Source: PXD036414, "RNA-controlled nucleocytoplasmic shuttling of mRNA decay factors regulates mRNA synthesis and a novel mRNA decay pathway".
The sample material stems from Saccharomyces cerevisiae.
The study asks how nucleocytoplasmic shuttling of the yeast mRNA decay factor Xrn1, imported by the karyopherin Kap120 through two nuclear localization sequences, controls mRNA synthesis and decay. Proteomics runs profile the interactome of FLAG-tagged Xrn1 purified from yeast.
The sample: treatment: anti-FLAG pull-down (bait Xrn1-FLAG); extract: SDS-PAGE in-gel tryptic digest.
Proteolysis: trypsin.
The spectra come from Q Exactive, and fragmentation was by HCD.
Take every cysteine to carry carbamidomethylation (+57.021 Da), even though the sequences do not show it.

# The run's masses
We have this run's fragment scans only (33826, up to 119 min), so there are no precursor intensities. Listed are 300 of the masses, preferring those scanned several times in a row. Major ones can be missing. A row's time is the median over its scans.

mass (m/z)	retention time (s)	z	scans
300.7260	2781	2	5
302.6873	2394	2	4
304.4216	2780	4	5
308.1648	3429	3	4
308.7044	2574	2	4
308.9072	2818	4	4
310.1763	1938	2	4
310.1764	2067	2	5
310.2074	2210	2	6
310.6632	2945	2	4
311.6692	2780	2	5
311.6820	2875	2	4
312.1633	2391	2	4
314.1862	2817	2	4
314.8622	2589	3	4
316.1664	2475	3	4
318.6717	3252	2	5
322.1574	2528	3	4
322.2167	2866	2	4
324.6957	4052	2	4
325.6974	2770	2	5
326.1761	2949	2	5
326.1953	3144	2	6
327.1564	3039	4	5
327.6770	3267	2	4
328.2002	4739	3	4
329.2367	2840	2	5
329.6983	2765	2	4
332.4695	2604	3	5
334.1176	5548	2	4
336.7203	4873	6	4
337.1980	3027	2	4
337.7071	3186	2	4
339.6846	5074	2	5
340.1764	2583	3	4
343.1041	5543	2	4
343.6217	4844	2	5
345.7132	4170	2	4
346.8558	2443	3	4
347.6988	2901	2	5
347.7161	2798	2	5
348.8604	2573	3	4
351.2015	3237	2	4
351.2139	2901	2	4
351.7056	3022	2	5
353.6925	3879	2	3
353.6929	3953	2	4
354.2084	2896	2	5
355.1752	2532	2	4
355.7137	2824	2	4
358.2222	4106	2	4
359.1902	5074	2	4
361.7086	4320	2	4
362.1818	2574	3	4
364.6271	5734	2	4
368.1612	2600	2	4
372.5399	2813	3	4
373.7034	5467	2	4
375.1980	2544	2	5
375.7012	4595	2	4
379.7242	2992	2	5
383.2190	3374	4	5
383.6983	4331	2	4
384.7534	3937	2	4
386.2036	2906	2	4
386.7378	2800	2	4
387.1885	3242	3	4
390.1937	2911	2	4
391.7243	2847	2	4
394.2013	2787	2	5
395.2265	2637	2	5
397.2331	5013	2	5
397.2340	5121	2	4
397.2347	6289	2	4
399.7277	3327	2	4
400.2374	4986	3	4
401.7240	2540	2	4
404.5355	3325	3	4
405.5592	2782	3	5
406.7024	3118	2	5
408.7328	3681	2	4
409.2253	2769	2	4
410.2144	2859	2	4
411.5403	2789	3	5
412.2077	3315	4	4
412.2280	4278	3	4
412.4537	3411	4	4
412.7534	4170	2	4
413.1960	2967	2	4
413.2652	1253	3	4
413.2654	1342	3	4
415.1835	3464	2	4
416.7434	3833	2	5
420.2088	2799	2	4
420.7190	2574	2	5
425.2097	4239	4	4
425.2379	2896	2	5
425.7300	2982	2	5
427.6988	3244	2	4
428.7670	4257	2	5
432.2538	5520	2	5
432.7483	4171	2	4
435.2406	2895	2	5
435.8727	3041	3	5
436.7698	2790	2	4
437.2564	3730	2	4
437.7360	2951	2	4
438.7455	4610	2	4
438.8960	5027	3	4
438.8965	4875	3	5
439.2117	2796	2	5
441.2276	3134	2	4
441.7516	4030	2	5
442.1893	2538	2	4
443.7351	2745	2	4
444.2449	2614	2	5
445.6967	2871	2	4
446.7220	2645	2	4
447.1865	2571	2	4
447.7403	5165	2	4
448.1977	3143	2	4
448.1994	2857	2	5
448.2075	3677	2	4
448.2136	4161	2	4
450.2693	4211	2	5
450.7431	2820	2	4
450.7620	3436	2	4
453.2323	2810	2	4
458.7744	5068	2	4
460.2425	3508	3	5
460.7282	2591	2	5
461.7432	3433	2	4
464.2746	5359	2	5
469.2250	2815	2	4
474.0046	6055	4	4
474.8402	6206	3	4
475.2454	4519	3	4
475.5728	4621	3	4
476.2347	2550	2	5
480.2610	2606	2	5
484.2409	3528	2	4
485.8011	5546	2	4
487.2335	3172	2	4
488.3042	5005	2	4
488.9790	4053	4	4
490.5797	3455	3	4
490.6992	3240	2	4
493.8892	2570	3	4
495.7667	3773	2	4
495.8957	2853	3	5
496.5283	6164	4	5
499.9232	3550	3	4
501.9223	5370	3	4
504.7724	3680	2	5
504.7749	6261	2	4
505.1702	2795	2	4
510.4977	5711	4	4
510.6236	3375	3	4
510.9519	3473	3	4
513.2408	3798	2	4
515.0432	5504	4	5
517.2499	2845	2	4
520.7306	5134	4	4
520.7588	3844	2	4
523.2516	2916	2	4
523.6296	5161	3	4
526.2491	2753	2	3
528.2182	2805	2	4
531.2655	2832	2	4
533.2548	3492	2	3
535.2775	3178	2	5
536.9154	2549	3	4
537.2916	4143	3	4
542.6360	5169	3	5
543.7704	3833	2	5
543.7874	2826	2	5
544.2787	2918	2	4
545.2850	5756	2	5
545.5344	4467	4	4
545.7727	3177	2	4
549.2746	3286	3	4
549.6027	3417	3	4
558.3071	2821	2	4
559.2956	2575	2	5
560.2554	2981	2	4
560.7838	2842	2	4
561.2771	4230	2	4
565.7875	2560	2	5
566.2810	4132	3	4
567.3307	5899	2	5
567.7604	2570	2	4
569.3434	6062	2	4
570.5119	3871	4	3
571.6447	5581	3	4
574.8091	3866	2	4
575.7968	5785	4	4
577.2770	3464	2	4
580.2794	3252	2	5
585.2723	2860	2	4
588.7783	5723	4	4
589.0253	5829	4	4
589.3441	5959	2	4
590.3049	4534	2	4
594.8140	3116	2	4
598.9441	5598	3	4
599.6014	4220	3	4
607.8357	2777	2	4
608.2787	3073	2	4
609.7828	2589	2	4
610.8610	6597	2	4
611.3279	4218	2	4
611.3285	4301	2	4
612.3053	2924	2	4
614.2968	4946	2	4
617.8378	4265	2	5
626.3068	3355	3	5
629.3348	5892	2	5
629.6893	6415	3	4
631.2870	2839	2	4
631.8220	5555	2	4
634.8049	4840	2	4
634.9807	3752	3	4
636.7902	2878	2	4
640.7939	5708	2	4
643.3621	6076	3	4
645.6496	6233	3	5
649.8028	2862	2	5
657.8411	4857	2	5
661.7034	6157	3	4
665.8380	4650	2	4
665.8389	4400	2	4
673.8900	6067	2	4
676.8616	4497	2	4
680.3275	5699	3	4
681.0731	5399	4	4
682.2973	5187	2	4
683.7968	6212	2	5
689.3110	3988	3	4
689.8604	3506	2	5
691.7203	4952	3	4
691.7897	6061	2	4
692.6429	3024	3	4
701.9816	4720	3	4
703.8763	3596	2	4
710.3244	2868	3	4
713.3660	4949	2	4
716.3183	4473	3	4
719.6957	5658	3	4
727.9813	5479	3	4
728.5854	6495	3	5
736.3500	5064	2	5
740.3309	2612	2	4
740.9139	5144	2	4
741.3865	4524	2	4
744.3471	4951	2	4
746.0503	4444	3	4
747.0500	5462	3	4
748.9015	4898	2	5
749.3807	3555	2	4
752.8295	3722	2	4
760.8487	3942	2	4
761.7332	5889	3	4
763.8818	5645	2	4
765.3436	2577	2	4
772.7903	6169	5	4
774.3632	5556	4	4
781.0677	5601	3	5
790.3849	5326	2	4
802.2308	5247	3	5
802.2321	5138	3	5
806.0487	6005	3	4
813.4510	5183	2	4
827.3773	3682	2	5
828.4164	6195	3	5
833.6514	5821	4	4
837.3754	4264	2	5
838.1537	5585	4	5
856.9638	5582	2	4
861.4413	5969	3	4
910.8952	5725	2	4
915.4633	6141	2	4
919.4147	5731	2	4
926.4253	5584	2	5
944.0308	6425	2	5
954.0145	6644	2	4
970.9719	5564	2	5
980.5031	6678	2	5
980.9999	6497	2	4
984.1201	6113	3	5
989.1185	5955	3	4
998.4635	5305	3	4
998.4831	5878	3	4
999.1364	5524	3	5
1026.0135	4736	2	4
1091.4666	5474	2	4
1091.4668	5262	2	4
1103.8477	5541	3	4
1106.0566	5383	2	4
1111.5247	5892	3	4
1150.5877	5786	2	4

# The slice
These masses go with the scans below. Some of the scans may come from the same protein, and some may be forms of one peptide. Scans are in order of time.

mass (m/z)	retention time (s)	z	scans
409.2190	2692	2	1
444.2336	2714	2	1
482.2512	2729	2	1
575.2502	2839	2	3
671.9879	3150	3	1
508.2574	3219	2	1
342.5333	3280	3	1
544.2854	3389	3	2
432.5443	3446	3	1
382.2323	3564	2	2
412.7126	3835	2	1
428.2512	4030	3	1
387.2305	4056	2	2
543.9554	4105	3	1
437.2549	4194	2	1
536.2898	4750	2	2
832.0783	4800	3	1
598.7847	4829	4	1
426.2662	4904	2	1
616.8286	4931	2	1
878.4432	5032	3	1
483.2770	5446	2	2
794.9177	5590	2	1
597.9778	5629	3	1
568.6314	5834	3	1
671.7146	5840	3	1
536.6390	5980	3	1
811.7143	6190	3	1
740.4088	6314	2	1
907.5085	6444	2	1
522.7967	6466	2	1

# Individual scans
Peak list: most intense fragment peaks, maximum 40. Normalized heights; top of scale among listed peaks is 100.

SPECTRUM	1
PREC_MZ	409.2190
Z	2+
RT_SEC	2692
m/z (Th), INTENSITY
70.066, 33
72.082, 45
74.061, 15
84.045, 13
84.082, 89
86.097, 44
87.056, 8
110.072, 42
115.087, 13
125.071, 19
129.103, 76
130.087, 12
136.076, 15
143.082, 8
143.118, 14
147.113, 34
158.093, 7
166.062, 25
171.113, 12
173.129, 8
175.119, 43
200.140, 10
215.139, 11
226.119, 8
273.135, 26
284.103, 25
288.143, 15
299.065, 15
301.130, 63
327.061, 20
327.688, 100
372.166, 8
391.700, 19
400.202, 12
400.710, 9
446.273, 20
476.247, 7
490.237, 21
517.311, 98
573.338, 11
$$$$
Annotated peaks: 72.08 immonium V, 74.06 immonium T, 110.07 immonium H, 115.09 internal-AA-CO, 136.08 immonium Y, 143.08 internal-AA, 158.09 y1-NH3, 175.12 y1, 273.14 a2, 301.13 b2, 327.69 y6^2, 372.17 b3, 400.71 precursor-NH3^2, 446.27 y4, 517.31 y5
ID: YHAATVR (98%)

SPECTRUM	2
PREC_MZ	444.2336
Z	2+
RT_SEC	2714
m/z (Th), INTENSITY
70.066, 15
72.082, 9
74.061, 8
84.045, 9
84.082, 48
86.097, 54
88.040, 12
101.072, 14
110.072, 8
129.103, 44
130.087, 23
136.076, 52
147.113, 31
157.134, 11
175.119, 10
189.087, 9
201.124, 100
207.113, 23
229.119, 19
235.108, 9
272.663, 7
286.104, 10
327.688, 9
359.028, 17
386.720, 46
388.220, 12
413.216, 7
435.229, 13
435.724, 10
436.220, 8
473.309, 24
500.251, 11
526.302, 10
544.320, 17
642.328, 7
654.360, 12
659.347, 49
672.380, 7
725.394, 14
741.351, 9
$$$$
Annotated peaks: 70.07 immonium P, 84.08 immonium K-NH3, 86.10 immonium L/I, 88.04 a1, 129.10 y1-H2O, 130.09 y1-NH3, 147.11 y1, 201.12 a2, 229.12 b2, 272.66 y5^2, 386.72 y7^2, 388.22 y4, 435.23 precursor-H2O^2, 435.72 precursor-NH3^2, 500.25 b4, 544.32 y5, 642.33 y6-NH3, 659.35 y6, 741.35 b7
ID: DLDRPGSK (99%)

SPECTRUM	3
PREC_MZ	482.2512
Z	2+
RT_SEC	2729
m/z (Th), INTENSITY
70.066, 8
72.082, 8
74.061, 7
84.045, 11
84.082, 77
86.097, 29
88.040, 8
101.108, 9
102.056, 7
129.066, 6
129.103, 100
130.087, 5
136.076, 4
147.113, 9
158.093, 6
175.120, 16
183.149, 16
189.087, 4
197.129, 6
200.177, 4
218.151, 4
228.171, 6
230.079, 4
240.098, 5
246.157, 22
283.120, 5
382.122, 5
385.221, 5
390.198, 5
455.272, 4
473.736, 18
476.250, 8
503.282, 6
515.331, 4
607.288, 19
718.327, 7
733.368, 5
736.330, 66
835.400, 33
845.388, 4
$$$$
Annotated peaks: 72.08 immonium V, 74.06 immonium T, 84.05 immonium E-H2O, 84.08 immonium K-NH3, 101.11 a1, 102.06 immonium E, 158.09 y1-NH3, 175.12 y1, 200.18 a2, 228.17 b2, 246.16 y2, 473.74 precursor-NH3^2, 476.25 y4, 607.29 y5, 718.33 y6-H2O, 736.33 y6, 835.40 y7
ID: KVEMTEAR (99%)

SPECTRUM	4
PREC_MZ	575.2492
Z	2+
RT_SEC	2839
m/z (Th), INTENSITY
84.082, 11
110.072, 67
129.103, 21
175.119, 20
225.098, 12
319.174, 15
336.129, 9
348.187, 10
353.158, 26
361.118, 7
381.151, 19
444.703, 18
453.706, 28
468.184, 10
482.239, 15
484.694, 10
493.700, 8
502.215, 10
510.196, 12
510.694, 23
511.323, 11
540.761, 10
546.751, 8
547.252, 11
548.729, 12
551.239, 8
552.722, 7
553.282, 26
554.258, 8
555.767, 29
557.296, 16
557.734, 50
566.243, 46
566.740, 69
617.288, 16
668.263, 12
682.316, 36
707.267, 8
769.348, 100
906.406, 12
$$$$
Annotated peaks: 110.07 immonium H, 175.12 y1, 225.10 internal-HS, 319.17 y3, 353.16 a3, 381.15 b3, 444.70 y8-H2O^2, 453.71 y8^2, 468.18 b4, 482.24 y4, 502.22 y9-NH3^2, 566.24 precursor-H2O^2, 566.74 precursor-NH3^2, 668.26 b6, 682.32 y6, 769.35 y7, 906.41 y8
ID: [Acetyl]-SNHSEAYGSR (99%)

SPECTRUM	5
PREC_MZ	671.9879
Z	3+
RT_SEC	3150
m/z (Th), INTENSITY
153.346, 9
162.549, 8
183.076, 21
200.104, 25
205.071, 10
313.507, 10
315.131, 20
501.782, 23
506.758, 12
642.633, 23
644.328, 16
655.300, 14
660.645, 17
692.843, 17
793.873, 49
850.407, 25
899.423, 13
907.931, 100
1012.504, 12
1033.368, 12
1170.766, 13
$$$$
Annotated peaks: 183.08 b2-NH3, 200.10 b2, 315.13 b3, 506.76 y8^2, 692.84 y11^2, 793.87 y13^2, 850.41 y14^2, 899.42 y15-NH3^2, 907.93 y15^2, 1012.50 y8
ID: AQDLSDDEKHDNKELTR (90%)

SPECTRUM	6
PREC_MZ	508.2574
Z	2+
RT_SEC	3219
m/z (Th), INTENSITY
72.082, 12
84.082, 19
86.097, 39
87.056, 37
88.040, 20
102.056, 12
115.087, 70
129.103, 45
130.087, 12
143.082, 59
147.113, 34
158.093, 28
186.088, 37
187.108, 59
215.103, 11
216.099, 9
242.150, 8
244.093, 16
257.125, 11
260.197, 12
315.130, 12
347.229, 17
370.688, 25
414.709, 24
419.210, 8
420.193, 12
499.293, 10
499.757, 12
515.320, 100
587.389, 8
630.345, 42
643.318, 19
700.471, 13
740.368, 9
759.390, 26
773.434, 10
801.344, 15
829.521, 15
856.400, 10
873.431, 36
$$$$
Annotated peaks: 84.08 immonium K-NH3, 86.10 immonium L/I, 87.06 immonium N, 88.04 immonium D, 102.06 immonium E, 115.09 a2, 129.10 y1-H2O, 130.09 y1-NH3, 143.08 b2, 147.11 y1, 158.09 internal-AN-CO, 186.09 internal-AN, 216.10 internal-NE-CO, 244.09 internal-NE, 257.13 b3, 260.20 y2, 315.13 internal-ANE, 347.23 y3, 515.32 y5, 630.35 y6, 759.39 y7, 856.40 y8-NH3, 873.43 y8
ID: AANEDPASIK (99%)

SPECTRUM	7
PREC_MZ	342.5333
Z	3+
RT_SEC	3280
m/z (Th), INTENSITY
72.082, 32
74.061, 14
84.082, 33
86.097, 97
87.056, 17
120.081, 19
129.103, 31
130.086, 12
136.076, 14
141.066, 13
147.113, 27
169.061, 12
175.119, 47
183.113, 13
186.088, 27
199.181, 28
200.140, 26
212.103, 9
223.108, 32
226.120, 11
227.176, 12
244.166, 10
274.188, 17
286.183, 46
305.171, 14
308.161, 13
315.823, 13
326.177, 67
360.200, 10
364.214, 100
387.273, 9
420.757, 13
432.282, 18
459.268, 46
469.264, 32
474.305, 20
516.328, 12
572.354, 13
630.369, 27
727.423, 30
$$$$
Annotated peaks: 72.08 immonium V, 84.08 immonium K-NH3, 86.10 immonium L/I, 87.06 immonium N, 169.06 b2-NH3, 175.12 y1, 186.09 b2, 212.10 internal-PN, 364.21 y6^2, 420.76 y7^2, 469.26 y8-NH3^2, 516.33 y4, 630.37 y5, 727.42 y6
ID: ANLPNVNKR (99%)

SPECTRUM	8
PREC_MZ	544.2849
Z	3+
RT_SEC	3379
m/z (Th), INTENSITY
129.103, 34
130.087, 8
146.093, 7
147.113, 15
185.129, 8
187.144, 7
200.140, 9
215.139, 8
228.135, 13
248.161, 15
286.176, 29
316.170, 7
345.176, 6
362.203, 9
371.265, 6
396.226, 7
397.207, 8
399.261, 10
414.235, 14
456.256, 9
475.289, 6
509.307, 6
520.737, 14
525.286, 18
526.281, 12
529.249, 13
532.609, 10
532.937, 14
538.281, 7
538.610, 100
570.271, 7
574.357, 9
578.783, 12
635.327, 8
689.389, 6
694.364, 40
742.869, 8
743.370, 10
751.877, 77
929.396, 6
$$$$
Annotated peaks: 129.10 y1-H2O, 130.09 y1-NH3, 147.11 y1, 200.14 internal-LN-CO, 228.14 internal-LN, 248.16 y2, 345.18 b3, 362.20 y3, 475.29 y4, 520.74 b9-NH3^2, 529.25 b9^2, 538.28 precursor-H2O^3, 538.61 precursor-NH3^3, 570.27 b10-NH3^2, 574.36 y5, 578.78 b10^2, 635.33 b11^2, 689.39 y6, 694.36 y12^2, 742.87 b13^2, 743.37 y13-NH3^2, 751.88 y13^2
ID: KDTRPQTDDVLNTK (99%)

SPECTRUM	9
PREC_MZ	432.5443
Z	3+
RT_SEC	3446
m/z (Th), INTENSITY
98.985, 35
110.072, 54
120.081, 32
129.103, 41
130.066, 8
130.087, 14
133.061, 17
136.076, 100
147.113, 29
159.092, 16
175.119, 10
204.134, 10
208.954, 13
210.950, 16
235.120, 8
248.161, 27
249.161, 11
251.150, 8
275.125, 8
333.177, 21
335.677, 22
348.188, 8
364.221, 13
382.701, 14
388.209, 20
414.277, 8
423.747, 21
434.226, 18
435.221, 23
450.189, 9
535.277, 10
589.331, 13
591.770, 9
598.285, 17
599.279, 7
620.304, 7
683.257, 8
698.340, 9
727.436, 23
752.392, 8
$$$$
Annotated peaks: 110.07 immonium H, 120.08 immonium F, 129.10 y1-H2O, 130.09 y1-NH3, 136.08 immonium Y, 147.11 y1, 251.15 b2, 275.13 internal-HH, 348.19 y3, 388.21 b3, 435.22 y4, 535.28 b4, 591.77 y9^2, 598.29 y5, 698.34 b5
ID: IHHFYYSSNK (99%)

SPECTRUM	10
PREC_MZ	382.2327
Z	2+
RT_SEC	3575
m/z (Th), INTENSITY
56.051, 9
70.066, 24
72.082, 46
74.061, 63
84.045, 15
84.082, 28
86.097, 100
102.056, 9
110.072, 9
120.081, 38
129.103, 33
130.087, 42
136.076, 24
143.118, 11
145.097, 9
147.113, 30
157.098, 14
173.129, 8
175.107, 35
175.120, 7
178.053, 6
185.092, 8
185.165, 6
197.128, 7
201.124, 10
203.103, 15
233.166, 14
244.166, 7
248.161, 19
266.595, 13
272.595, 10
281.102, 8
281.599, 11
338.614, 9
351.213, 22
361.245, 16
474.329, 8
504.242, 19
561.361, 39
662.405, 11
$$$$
Annotated peaks: 74.06 a1, 84.08 immonium K-NH3, 86.10 immonium L/I, 129.10 y1-H2O, 130.09 y1-NH3, 147.11 y1, 173.13 internal-SL-CO, 175.11 a2, 185.09 b2-H2O, 201.12 internal-SL, 203.10 b2, 248.16 y2, 361.25 y3, 474.33 y4, 561.36 y5, 662.41 y6
ID: TTSLLTK (99%)

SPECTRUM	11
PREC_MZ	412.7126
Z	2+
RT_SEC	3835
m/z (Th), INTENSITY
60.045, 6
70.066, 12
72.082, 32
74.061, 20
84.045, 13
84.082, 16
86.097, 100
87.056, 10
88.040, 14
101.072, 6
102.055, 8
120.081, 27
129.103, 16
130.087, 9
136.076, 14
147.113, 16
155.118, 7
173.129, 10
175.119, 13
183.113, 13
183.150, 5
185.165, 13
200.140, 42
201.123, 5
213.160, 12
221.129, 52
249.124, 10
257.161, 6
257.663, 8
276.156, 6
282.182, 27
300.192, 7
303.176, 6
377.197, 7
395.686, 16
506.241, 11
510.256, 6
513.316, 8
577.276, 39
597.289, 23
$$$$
Annotated peaks: 60.05 immonium S, 84.05 immonium E-H2O, 84.08 immonium K-NH3, 86.10 immonium L/I, 87.06 a1, 102.06 immonium E, 120.08 immonium F, 129.10 y1-H2O, 130.09 y1-NH3, 147.11 y1, 200.14 a2, 276.16 y2, 510.26 y4, 597.29 y5
ID: NLSSFEK (98%)

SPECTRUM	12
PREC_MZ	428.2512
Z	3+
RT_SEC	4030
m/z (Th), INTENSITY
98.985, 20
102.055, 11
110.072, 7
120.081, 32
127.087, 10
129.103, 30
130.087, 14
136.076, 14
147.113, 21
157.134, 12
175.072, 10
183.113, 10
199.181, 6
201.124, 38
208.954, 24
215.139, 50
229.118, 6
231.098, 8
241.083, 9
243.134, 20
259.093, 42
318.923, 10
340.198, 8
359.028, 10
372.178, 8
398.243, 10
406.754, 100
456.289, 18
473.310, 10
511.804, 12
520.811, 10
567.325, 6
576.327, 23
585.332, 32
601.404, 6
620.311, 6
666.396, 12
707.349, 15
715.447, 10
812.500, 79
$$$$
Annotated peaks: 102.06 immonium E, 129.10 y1-H2O, 130.09 y1-NH3, 147.11 y1, 201.12 internal-EV-CO, 215.14 a2, 229.12 internal-EV, 231.10 internal-EE-CO, 241.08 internal-EE-H2O, 243.13 b2, 259.09 internal-EE, 340.20 internal-PNK, 372.18 b3, 398.24 y7-NH3^2, 406.75 y7^2, 456.29 y8^2, 473.31 y4, 511.80 y9-H2O^2, 520.81 y9^2, 567.33 internal-PNKLN, 576.33 y10-H2O^2, 585.33 y10^2, 601.40 y5, 666.40 internal-PNKLNV, 715.45 y6, 812.50 y7
ID: LEEVPNKLNVK (99%)

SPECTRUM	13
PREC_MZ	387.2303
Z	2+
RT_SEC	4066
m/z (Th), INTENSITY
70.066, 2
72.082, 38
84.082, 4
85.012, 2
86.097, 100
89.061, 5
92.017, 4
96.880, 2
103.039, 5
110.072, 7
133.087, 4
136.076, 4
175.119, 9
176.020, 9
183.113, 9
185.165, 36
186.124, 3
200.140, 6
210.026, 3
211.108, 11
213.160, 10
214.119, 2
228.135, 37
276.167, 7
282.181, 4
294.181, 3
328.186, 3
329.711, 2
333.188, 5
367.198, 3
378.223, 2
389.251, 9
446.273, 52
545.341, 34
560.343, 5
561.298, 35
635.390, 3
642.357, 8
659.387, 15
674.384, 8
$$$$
Annotated peaks: 72.08 immonium V, 86.10 immonium L/I, 175.12 y1, 185.17 a2, 213.16 b2, 328.19 b3, 333.19 y3, 378.22 precursor-H2O^2, 446.27 y4, 561.30 y5, 674.38 y6
ID: VLDLASR (95%)

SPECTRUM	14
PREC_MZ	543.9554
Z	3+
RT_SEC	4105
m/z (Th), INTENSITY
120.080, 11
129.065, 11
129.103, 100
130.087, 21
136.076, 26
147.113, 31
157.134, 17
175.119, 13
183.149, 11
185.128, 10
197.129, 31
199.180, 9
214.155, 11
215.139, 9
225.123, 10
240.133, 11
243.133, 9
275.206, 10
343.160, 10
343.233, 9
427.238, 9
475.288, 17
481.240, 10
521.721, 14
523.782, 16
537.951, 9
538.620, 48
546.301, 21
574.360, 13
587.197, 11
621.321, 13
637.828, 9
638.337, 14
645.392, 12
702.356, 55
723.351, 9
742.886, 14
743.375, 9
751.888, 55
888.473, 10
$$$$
Annotated peaks: 129.10 y1-H2O, 130.09 y1-NH3, 147.11 y1, 214.16 a2, 225.12 b2-NH3, 275.21 y2, 475.29 y4, 481.24 b4-H2O, 537.95 precursor-NH3^3, 574.36 y5, 621.32 y11-NH3^2, 645.39 y6, 888.47 y8
ID: QIEQLENEAVAEKK at M+1 (90%)

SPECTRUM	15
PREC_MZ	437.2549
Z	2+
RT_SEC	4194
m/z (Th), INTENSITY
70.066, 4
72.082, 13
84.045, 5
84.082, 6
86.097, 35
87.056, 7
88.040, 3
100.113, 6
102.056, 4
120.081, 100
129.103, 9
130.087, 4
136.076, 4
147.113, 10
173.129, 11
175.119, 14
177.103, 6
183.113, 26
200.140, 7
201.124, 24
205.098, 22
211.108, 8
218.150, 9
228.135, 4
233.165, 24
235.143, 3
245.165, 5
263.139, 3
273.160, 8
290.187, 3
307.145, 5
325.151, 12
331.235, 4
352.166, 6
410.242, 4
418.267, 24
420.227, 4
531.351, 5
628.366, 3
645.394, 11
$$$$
Annotated peaks: 72.08 immonium V, 84.05 immonium E-H2O, 84.08 immonium K-NH3, 86.10 immonium L/I, 87.06 immonium N, 102.06 a1, 129.10 y1-H2O, 130.09 y1-NH3, 147.11 y1, 200.14 y2-H2O, 201.12 a2, 211.11 b2-H2O, 218.15 y2, 325.15 b3-H2O, 331.24 y3, 418.27 y4, 531.35 y5, 628.37 y6-NH3, 645.39 y6
ID: EVNISLAK (99%)

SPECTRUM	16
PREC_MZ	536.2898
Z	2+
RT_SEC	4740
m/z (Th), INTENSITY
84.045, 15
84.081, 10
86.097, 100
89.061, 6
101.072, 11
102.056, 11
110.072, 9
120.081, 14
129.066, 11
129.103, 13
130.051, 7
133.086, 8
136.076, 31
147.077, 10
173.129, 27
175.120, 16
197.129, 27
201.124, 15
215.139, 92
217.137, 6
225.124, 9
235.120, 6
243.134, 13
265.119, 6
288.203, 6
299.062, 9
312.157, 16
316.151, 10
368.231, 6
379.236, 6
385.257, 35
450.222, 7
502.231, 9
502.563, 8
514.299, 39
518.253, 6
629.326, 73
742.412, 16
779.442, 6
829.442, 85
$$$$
Annotated peaks: 84.05 immonium E-H2O, 86.10 immonium L/I, 102.06 a1, 173.13 internal-IS-CO, 175.12 y1, 201.12 internal-IS, 215.14 a2, 225.12 b2-H2O, 243.13 b2, 288.20 y2, 312.16 b3-H2O, 316.15 internal-SLD, 368.23 y3-NH3, 385.26 y3, 514.30 y4, 629.33 y5, 742.41 y6, 829.44 y7
ID: EISLDEPIR (99%)

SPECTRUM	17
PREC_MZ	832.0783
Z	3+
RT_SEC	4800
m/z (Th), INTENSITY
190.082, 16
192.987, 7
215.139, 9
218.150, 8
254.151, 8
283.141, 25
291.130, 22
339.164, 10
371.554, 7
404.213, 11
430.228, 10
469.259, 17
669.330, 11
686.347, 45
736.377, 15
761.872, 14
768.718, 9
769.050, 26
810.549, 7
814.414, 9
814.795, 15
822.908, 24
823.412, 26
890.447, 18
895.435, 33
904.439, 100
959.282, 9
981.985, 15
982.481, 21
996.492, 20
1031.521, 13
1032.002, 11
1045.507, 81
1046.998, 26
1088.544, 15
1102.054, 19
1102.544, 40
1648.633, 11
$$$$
Annotated peaks: none made
ID: no peptide assigned

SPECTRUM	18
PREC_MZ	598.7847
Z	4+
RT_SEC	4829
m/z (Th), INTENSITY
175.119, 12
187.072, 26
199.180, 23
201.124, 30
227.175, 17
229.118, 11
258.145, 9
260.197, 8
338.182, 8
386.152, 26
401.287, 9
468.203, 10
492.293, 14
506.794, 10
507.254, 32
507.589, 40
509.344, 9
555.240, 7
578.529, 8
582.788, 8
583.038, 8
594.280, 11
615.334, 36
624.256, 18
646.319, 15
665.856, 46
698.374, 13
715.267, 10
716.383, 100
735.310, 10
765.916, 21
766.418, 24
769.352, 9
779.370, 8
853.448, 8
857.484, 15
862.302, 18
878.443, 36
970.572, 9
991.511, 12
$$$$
Annotated peaks: 175.12 y1, 258.15 internal-GIS, 401.29 y3, 468.20 b4, 555.24 b5, 582.79 precursor-CH4SO^4, 583.04 precursor-CH4SO^4 isotope, 594.28 precursor-H2O^4, 615.33 y11^2, 665.86 y12^2, 715.27 b6, 716.38 y13^2, 765.92 y14^2, 766.42 y14^2 isotope, 862.30 b7
ID: HCGISCM[Oxidation]VTTGGTNLRDDILR (90%)

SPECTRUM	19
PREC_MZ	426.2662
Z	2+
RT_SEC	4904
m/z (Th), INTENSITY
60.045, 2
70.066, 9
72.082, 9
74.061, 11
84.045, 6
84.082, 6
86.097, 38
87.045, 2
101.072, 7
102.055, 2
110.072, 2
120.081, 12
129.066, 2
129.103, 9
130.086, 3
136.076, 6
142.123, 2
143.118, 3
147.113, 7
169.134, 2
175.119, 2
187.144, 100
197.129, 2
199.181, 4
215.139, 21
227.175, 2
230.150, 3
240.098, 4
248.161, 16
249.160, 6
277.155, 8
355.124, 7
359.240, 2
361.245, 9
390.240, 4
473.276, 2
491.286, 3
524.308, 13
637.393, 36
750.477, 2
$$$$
Annotated peaks: 74.06 a1, 84.08 immonium K-NH3, 86.10 immonium L/I, 129.10 y1-H2O, 130.09 y1-NH3, 136.08 immonium Y, 147.11 y1, 187.14 a2, 197.13 b2-H2O, 199.18 internal-LL-CO, 215.14 b2, 227.18 internal-LL, 230.15 y2-H2O, 248.16 y2, 249.16 internal-LY-CO, 277.16 internal-LY, 361.25 y3, 390.24 internal-LLY, 473.28 b4-H2O, 491.29 b4, 524.31 y4, 637.39 y5, 750.48 y6
ID: TLLYLTK (99%)

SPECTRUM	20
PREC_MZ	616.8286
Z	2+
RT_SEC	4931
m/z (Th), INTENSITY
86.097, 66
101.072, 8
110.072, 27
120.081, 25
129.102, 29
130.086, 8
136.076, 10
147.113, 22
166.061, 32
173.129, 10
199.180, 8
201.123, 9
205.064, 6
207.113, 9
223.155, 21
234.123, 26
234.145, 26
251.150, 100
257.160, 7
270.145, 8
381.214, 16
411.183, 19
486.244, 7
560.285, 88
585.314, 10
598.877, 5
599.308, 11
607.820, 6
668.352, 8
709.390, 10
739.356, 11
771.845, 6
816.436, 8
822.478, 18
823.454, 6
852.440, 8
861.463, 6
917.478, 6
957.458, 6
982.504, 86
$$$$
Annotated peaks: 86.10 immonium L/I, 110.07 immonium H, 120.08 immonium F, 129.10 y1-H2O, 130.09 y1-NH3, 147.11 y1, 223.16 a2, 234.15 y2, 251.15 b2, 381.21 y3, 411.18 b3, 560.29 y9^2, 607.82 precursor-H2O^2, 709.39 y6, 739.36 b6, 822.48 y7, 852.44 b7, 982.50 y8
ID: LHCLNTLFSK (99%)

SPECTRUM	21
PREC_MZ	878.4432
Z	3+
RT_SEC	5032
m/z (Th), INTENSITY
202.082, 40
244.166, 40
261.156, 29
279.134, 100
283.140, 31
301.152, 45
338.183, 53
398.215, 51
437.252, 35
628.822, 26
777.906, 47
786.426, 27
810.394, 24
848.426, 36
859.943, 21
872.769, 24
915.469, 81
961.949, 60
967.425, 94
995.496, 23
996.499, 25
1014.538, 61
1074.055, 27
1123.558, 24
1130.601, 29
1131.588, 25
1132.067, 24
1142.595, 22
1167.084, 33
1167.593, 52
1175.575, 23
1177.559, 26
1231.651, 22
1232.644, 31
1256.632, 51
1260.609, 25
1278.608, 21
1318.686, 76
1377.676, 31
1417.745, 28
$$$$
Annotated peaks: 202.08 b2, 261.16 y2, 283.14 b3-H2O, 301.15 b3, 398.22 y3, 628.82 y10^2, 786.43 y6, 810.39 b17^2, 872.77 precursor-NH3^3, 915.47 y7, 967.43 b11, 1014.54 y8, 1074.06 y20^2, 1142.60 y9, 1167.08 y22^2, 1167.59 y22^2 isotope, 1177.56 b13, 1256.63 y10, 1278.61 b14, 1377.68 b15
ID: NSVADGASHGAPITVNQVEFQIHNK (99%)

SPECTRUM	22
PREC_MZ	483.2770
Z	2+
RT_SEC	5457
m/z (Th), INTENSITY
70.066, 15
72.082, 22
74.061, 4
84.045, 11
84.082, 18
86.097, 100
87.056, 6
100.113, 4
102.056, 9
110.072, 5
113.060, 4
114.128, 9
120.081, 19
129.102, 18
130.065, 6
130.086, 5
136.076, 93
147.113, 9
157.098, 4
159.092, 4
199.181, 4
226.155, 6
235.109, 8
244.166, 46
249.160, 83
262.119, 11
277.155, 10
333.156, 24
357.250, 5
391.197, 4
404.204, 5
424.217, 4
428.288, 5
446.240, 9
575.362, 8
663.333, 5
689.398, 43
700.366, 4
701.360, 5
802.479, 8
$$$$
Annotated peaks: 70.07 immonium P, 84.08 immonium K-NH3, 86.10 immonium L/I, 87.06 immonium N, 120.08 immonium F, 129.10 y1-H2O, 130.09 y1-NH3, 136.08 immonium Y, 147.11 y1, 226.16 y2-H2O, 244.17 y2, 249.16 a2, 262.12 internal-NF, 277.16 b2, 333.16 internal-NFA, 357.25 y3, 391.20 b3, 428.29 y4, 446.24 internal-INFA, 575.36 y5, 689.40 y6, 802.48 y7
ID: YINFALPK (99%)

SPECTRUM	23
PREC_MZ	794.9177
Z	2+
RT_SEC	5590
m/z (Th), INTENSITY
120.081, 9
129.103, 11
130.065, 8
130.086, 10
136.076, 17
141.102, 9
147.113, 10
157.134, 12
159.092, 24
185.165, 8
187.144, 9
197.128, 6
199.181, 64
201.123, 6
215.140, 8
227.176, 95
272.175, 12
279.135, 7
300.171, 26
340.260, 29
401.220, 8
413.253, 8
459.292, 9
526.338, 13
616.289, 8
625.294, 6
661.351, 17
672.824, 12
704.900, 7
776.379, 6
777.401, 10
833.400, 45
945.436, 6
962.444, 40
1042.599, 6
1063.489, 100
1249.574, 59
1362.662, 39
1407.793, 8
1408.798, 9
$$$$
Annotated peaks: 129.10 y1-H2O, 130.09 y1-NH3, 147.11 y1, 159.09 immonium W, 199.18 a2, 227.18 b2, 272.18 internal-LW-CO, 300.17 internal-LW, 340.26 b3, 401.22 internal-LWT, 413.25 internal-ILW, 459.29 y4, 526.34 b4, 616.29 y11-H2O^2, 625.29 y11^2, 661.35 y6, 672.82 y12-H2O^2, 776.38 y7, 833.40 y8, 962.44 y9, 1063.49 y10, 1249.57 y11, 1362.66 y12
ID: LILWTEGDSDNVVK (99%)

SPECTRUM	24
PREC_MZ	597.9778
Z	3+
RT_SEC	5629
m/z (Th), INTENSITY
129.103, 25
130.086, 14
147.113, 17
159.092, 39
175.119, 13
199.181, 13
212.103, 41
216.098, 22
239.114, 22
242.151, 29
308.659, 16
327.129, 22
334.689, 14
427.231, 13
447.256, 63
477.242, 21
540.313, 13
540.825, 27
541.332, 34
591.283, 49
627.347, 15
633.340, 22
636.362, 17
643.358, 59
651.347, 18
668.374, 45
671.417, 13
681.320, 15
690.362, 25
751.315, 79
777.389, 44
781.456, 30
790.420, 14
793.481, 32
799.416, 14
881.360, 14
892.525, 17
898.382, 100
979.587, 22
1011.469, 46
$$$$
Annotated peaks: 175.12 y1, 242.15 b2, 427.23 internal-INQA, 477.24 y4, 591.28 y5, 651.35 b6-NH3, 668.37 b6, 751.32 y6, 781.46 b7, 881.36 y7-NH3, 898.38 y7, 1011.47 y8
ID: LQINQAIIFCNSTNR (99%)

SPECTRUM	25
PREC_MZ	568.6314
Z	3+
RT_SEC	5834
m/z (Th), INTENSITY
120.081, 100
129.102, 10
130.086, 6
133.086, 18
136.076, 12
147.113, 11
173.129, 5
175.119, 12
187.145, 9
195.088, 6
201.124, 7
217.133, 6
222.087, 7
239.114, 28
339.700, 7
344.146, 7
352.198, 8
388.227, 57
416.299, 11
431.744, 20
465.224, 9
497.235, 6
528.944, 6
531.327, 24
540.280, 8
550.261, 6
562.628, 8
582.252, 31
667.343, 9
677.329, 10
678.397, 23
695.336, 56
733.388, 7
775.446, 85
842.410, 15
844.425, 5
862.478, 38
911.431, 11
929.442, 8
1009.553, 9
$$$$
Annotated peaks: 120.08 immonium F, 175.12 y1, 239.11 b2, 339.70 y5^2, 344.15 internal-LDD, 352.20 b3, 388.23 y6^2, 416.30 y3, 431.74 y7^2, 465.22 b8^2, 531.33 y4, 562.63 precursor-H2O^3, 582.25 b5, 667.34 a6, 677.33 b6-H2O, 678.40 y5, 695.34 b6, 733.39 y12^2, 775.45 y6, 842.41 b7, 862.48 y7, 911.43 b8-H2O, 929.44 b8, 1009.55 y8
ID: THLDDIFSPFDLKR (99%)

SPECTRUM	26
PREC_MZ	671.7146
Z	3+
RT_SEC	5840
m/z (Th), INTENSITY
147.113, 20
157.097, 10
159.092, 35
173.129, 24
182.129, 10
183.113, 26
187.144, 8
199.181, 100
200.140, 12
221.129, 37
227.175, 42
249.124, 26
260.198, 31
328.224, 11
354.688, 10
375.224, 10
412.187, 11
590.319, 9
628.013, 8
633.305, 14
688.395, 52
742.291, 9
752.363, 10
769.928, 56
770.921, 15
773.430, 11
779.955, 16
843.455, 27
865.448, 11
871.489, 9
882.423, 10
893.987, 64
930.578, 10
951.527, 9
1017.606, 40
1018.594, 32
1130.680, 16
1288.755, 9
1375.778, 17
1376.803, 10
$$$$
Annotated peaks: 147.11 y1, 187.14 y3^2, 199.18 a2, 221.13 internal-TF-CO, 227.18 b2, 249.12 internal-TF, 260.20 y2, 328.22 b3, 412.19 internal-TFY, 688.40 y13^2, 769.93 y14^2, 843.46 y15^2, 865.45 b8-H2O, 893.99 y16^2, 930.58 y8, 1017.61 y9, 1130.68 y10, 1288.76 y12, 1375.78 y13
ID: LLTFYSGTISSNDKLILK (99%)

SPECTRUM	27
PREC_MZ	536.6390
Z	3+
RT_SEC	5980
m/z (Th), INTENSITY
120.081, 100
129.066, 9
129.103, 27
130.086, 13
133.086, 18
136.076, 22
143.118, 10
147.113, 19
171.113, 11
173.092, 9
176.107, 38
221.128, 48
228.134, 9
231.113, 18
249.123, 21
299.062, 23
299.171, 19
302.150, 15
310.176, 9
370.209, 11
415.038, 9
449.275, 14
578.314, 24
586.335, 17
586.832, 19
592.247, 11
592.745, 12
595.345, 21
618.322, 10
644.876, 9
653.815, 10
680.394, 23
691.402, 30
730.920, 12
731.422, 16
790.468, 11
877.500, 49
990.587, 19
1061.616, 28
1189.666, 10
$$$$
Annotated peaks: 120.08 immonium F, 129.10 y1-H2O, 130.09 y1-NH3, 143.12 internal-AV-CO, 147.11 y1, 171.11 internal-AV, 173.09 internal-TA, 221.13 a2, 228.13 internal-VQ, 231.11 b2-H2O, 249.12 b2, 299.17 internal-AVQ, 302.15 b3-H2O, 370.21 internal-AVQA, 449.28 y4, 578.31 y5, 586.34 y11-H2O^2, 586.83 y11-NH3^2, 595.35 y11^2, 618.32 b6, 644.88 y12^2, 680.39 y13^2, 691.40 y6, 730.92 y14^2, 731.42 y14^2 isotope, 790.47 y7, 877.50 y8, 990.59 y9, 1061.62 y10, 1189.67 y11
ID: FTAVQALSVIESSKK (99%)

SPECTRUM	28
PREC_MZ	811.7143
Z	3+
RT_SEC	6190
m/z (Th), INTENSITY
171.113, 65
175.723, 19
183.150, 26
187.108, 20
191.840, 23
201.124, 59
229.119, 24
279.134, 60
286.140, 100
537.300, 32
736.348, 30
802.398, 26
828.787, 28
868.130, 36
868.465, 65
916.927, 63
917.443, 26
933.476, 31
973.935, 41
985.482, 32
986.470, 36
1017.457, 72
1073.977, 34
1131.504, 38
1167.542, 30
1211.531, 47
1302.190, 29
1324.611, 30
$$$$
Annotated peaks: 171.11 b2, 201.12 internal-LS, 229.12 internal-DL, 286.14 b3, 736.35 y12^2, 973.94 y16^2, 1017.46 y17^2, 1073.98 y18^2, 1131.50 y19^2, 1211.53 y10, 1324.61 y11
ID: VADLSDCSLFIMDEADKM[Oxidation]LSR at M+1 (55%); or VADLSDCSLFIM[Oxidation]DEADKMLSR at M+1 (30%)

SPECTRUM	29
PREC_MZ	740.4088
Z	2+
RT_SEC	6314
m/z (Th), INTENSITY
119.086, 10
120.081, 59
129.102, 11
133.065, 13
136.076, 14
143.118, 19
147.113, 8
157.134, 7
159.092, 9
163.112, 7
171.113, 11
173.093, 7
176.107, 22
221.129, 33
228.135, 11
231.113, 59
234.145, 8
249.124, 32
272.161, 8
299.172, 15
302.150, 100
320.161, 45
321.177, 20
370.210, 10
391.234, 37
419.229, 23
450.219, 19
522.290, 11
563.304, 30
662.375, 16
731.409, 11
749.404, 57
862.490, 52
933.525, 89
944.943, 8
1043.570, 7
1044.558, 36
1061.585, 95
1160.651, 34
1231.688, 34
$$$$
Compared with scan 27, this peptide measures about 128.09 Da lighter. Recurring here: that scan's b2 and y1. Shifted by that mass: scan 27's y4 to 321.18 (y3 here), y5 to 450.22 (y4 here), y6 to 563.30 (y5 here), y7 to 662.38 (y6 here), y8 to 749.40 (y7 here).
Annotated peaks: 120.08 immonium F, 129.10 y1-H2O, 143.12 internal-AV-CO, 147.11 y1, 171.11 internal-AV, 173.09 internal-TA, 221.13 a2, 228.14 internal-VQ, 231.11 b2-H2O, 234.15 y2, 249.12 b2, 272.16 internal-TAV, 299.17 internal-AVQ, 302.15 b3-H2O, 320.16 b3, 321.18 y3, 370.21 internal-AVQA, 391.23 a4, 419.23 b4, 450.22 y4, 522.29 y10-H2O^2, 563.30 y5, 662.38 y6, 731.41 b7, 749.40 y7, 862.49 y8, 933.53 y9, 1043.57 y10-H2O, 1044.56 y10-NH3, 1061.59 y10, 1160.65 y11, 1231.69 y12
ID: FTAVQALSVIESSK (99%)

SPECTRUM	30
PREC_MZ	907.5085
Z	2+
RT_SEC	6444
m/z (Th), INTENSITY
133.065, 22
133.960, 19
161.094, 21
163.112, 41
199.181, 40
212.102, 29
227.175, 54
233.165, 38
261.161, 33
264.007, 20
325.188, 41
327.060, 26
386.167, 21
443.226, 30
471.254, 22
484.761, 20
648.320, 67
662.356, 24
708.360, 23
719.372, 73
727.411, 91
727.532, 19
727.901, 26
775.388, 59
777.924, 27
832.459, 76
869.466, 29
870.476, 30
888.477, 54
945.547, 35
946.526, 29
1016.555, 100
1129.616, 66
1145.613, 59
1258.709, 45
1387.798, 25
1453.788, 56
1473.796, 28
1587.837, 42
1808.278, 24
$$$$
Annotated peaks: 199.18 a2, 227.18 b2, 443.23 internal-INSQ, 662.36 y5, 719.37 y6, 832.46 y7, 869.47 b8, 870.48 b8 isotope, 945.55 y8, 1145.61 y10, 1258.71 y11, 1473.80 y13, 1587.84 y14
ID: IINSQLEAILGSEWIK (99%)

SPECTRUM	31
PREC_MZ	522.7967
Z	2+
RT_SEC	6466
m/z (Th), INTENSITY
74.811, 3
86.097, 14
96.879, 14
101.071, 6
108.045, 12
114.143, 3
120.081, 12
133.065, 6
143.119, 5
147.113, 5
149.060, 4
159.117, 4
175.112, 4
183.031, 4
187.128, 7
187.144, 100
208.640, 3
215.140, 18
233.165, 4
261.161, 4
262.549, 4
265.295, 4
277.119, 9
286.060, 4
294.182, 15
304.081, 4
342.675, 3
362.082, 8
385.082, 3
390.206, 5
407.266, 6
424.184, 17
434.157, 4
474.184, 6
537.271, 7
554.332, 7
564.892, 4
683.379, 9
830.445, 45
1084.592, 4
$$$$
Annotated peaks: 86.10 immonium L/I, 120.08 immonium F, 147.11 y1, 187.14 a2, 215.14 b2, 233.17 internal-LF-CO, 261.16 internal-LF, 277.12 internal-FE, 294.18 y2, 390.21 internal-LFE, 407.27 y3, 424.18 internal-FEF, 537.27 internal-LFEF, 554.33 y4, 683.38 y5, 830.45 y6
ID: TLFEFIFK (90%)

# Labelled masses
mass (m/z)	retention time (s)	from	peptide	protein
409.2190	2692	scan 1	YHAATVR	URB1
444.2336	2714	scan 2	DLDRPGSK	RPL3
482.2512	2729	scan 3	KVEMTEAR	NOP58
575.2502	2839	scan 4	[Acetyl]-SNHSEAYGSR	URB1
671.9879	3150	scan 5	AQDLSDDEKHDNKELTR	KRE33
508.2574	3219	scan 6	AANEDPASIK	URB1
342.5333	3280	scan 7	ANLPNVNKR	MPP10
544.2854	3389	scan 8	KDTRPQTDDVLNTK	DHH1
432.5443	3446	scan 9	IHHFYYSSNK	URB1
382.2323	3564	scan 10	TTSLLTK	URB1
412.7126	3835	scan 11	NLSSFEK	MPP10
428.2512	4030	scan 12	LEEVPNKLNVK	URB1
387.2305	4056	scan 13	VLDLASR	DHH1
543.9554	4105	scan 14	QIEQLENEAVAEKK at M+1	MPP10
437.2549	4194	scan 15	EVNISLAK	URB1
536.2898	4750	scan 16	EISLDEPIR	KRE33
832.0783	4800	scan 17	unknown	-
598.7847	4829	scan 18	HCGISCM[Oxidation]VTTGGTNLRDDILR	DHH1
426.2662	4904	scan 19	TLLYLTK	URB1
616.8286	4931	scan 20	LHCLNTLFSK	DHH1
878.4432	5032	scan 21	NSVADGASHGAPITVNQVEFQIHNK	URB1
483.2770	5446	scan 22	YINFALPK	URB1
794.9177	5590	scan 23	LILWTEGDSDNVVK	URB1
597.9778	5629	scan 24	LQINQAIIFCNSTNR	DHH1
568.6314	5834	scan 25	THLDDIFSPFDLKR	KRE33
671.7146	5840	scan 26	LLTFYSGTISSNDKLILK	URB1
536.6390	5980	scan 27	FTAVQALSVIESSKK	KRE33
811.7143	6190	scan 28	VADLSDCSLFIMDEADKM[Oxidation]LSR at M+1 (site uncertain)	DHH1
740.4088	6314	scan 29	FTAVQALSVIESSK	KRE33
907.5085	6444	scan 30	IINSQLEAILGSEWIK	URB1
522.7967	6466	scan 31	TLFEFIFK	KRE33

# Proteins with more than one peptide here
- Scans 1, 4, 6, 9, 10, 12, 15, 19, 21, 22, 23, 26 and 30: 13 peptides of Nucleolar pre-ribosomal-associated protein 1 (URB1, P34241). These scans cover residues 2-11, 82-88, 270-279, 311-335, 845-852, 971-988, 1135-1141, 1161-1167, 1192-1218, 1296-1313 and 1747-1760 of its 1764 residues.
- Scans 5, 16, 25, 27, 29 and 31: 6 peptides of RNA cytidine acetyltransferase (KRE33, P53914). These scans cover residues 320-327, 467-475 and 796-841 of its 1056 residues.
- Scans 7, 11 and 14: 3 peptides of U3 small nucleolar RNA-associated protein MPP10 (MPP10, P47083). These scans cover residues 296-302, 310-323 and 539-547 of its 593 residues.
- Scans 8, 13, 18, 20, 24 and 28: 6 peptides of ATP-dependent RNA helicase DHH1 (DHH1, P39517). These scans cover residues 31-44, 140-160, 175-181, 183-203 and 271-295 of its 506 residues.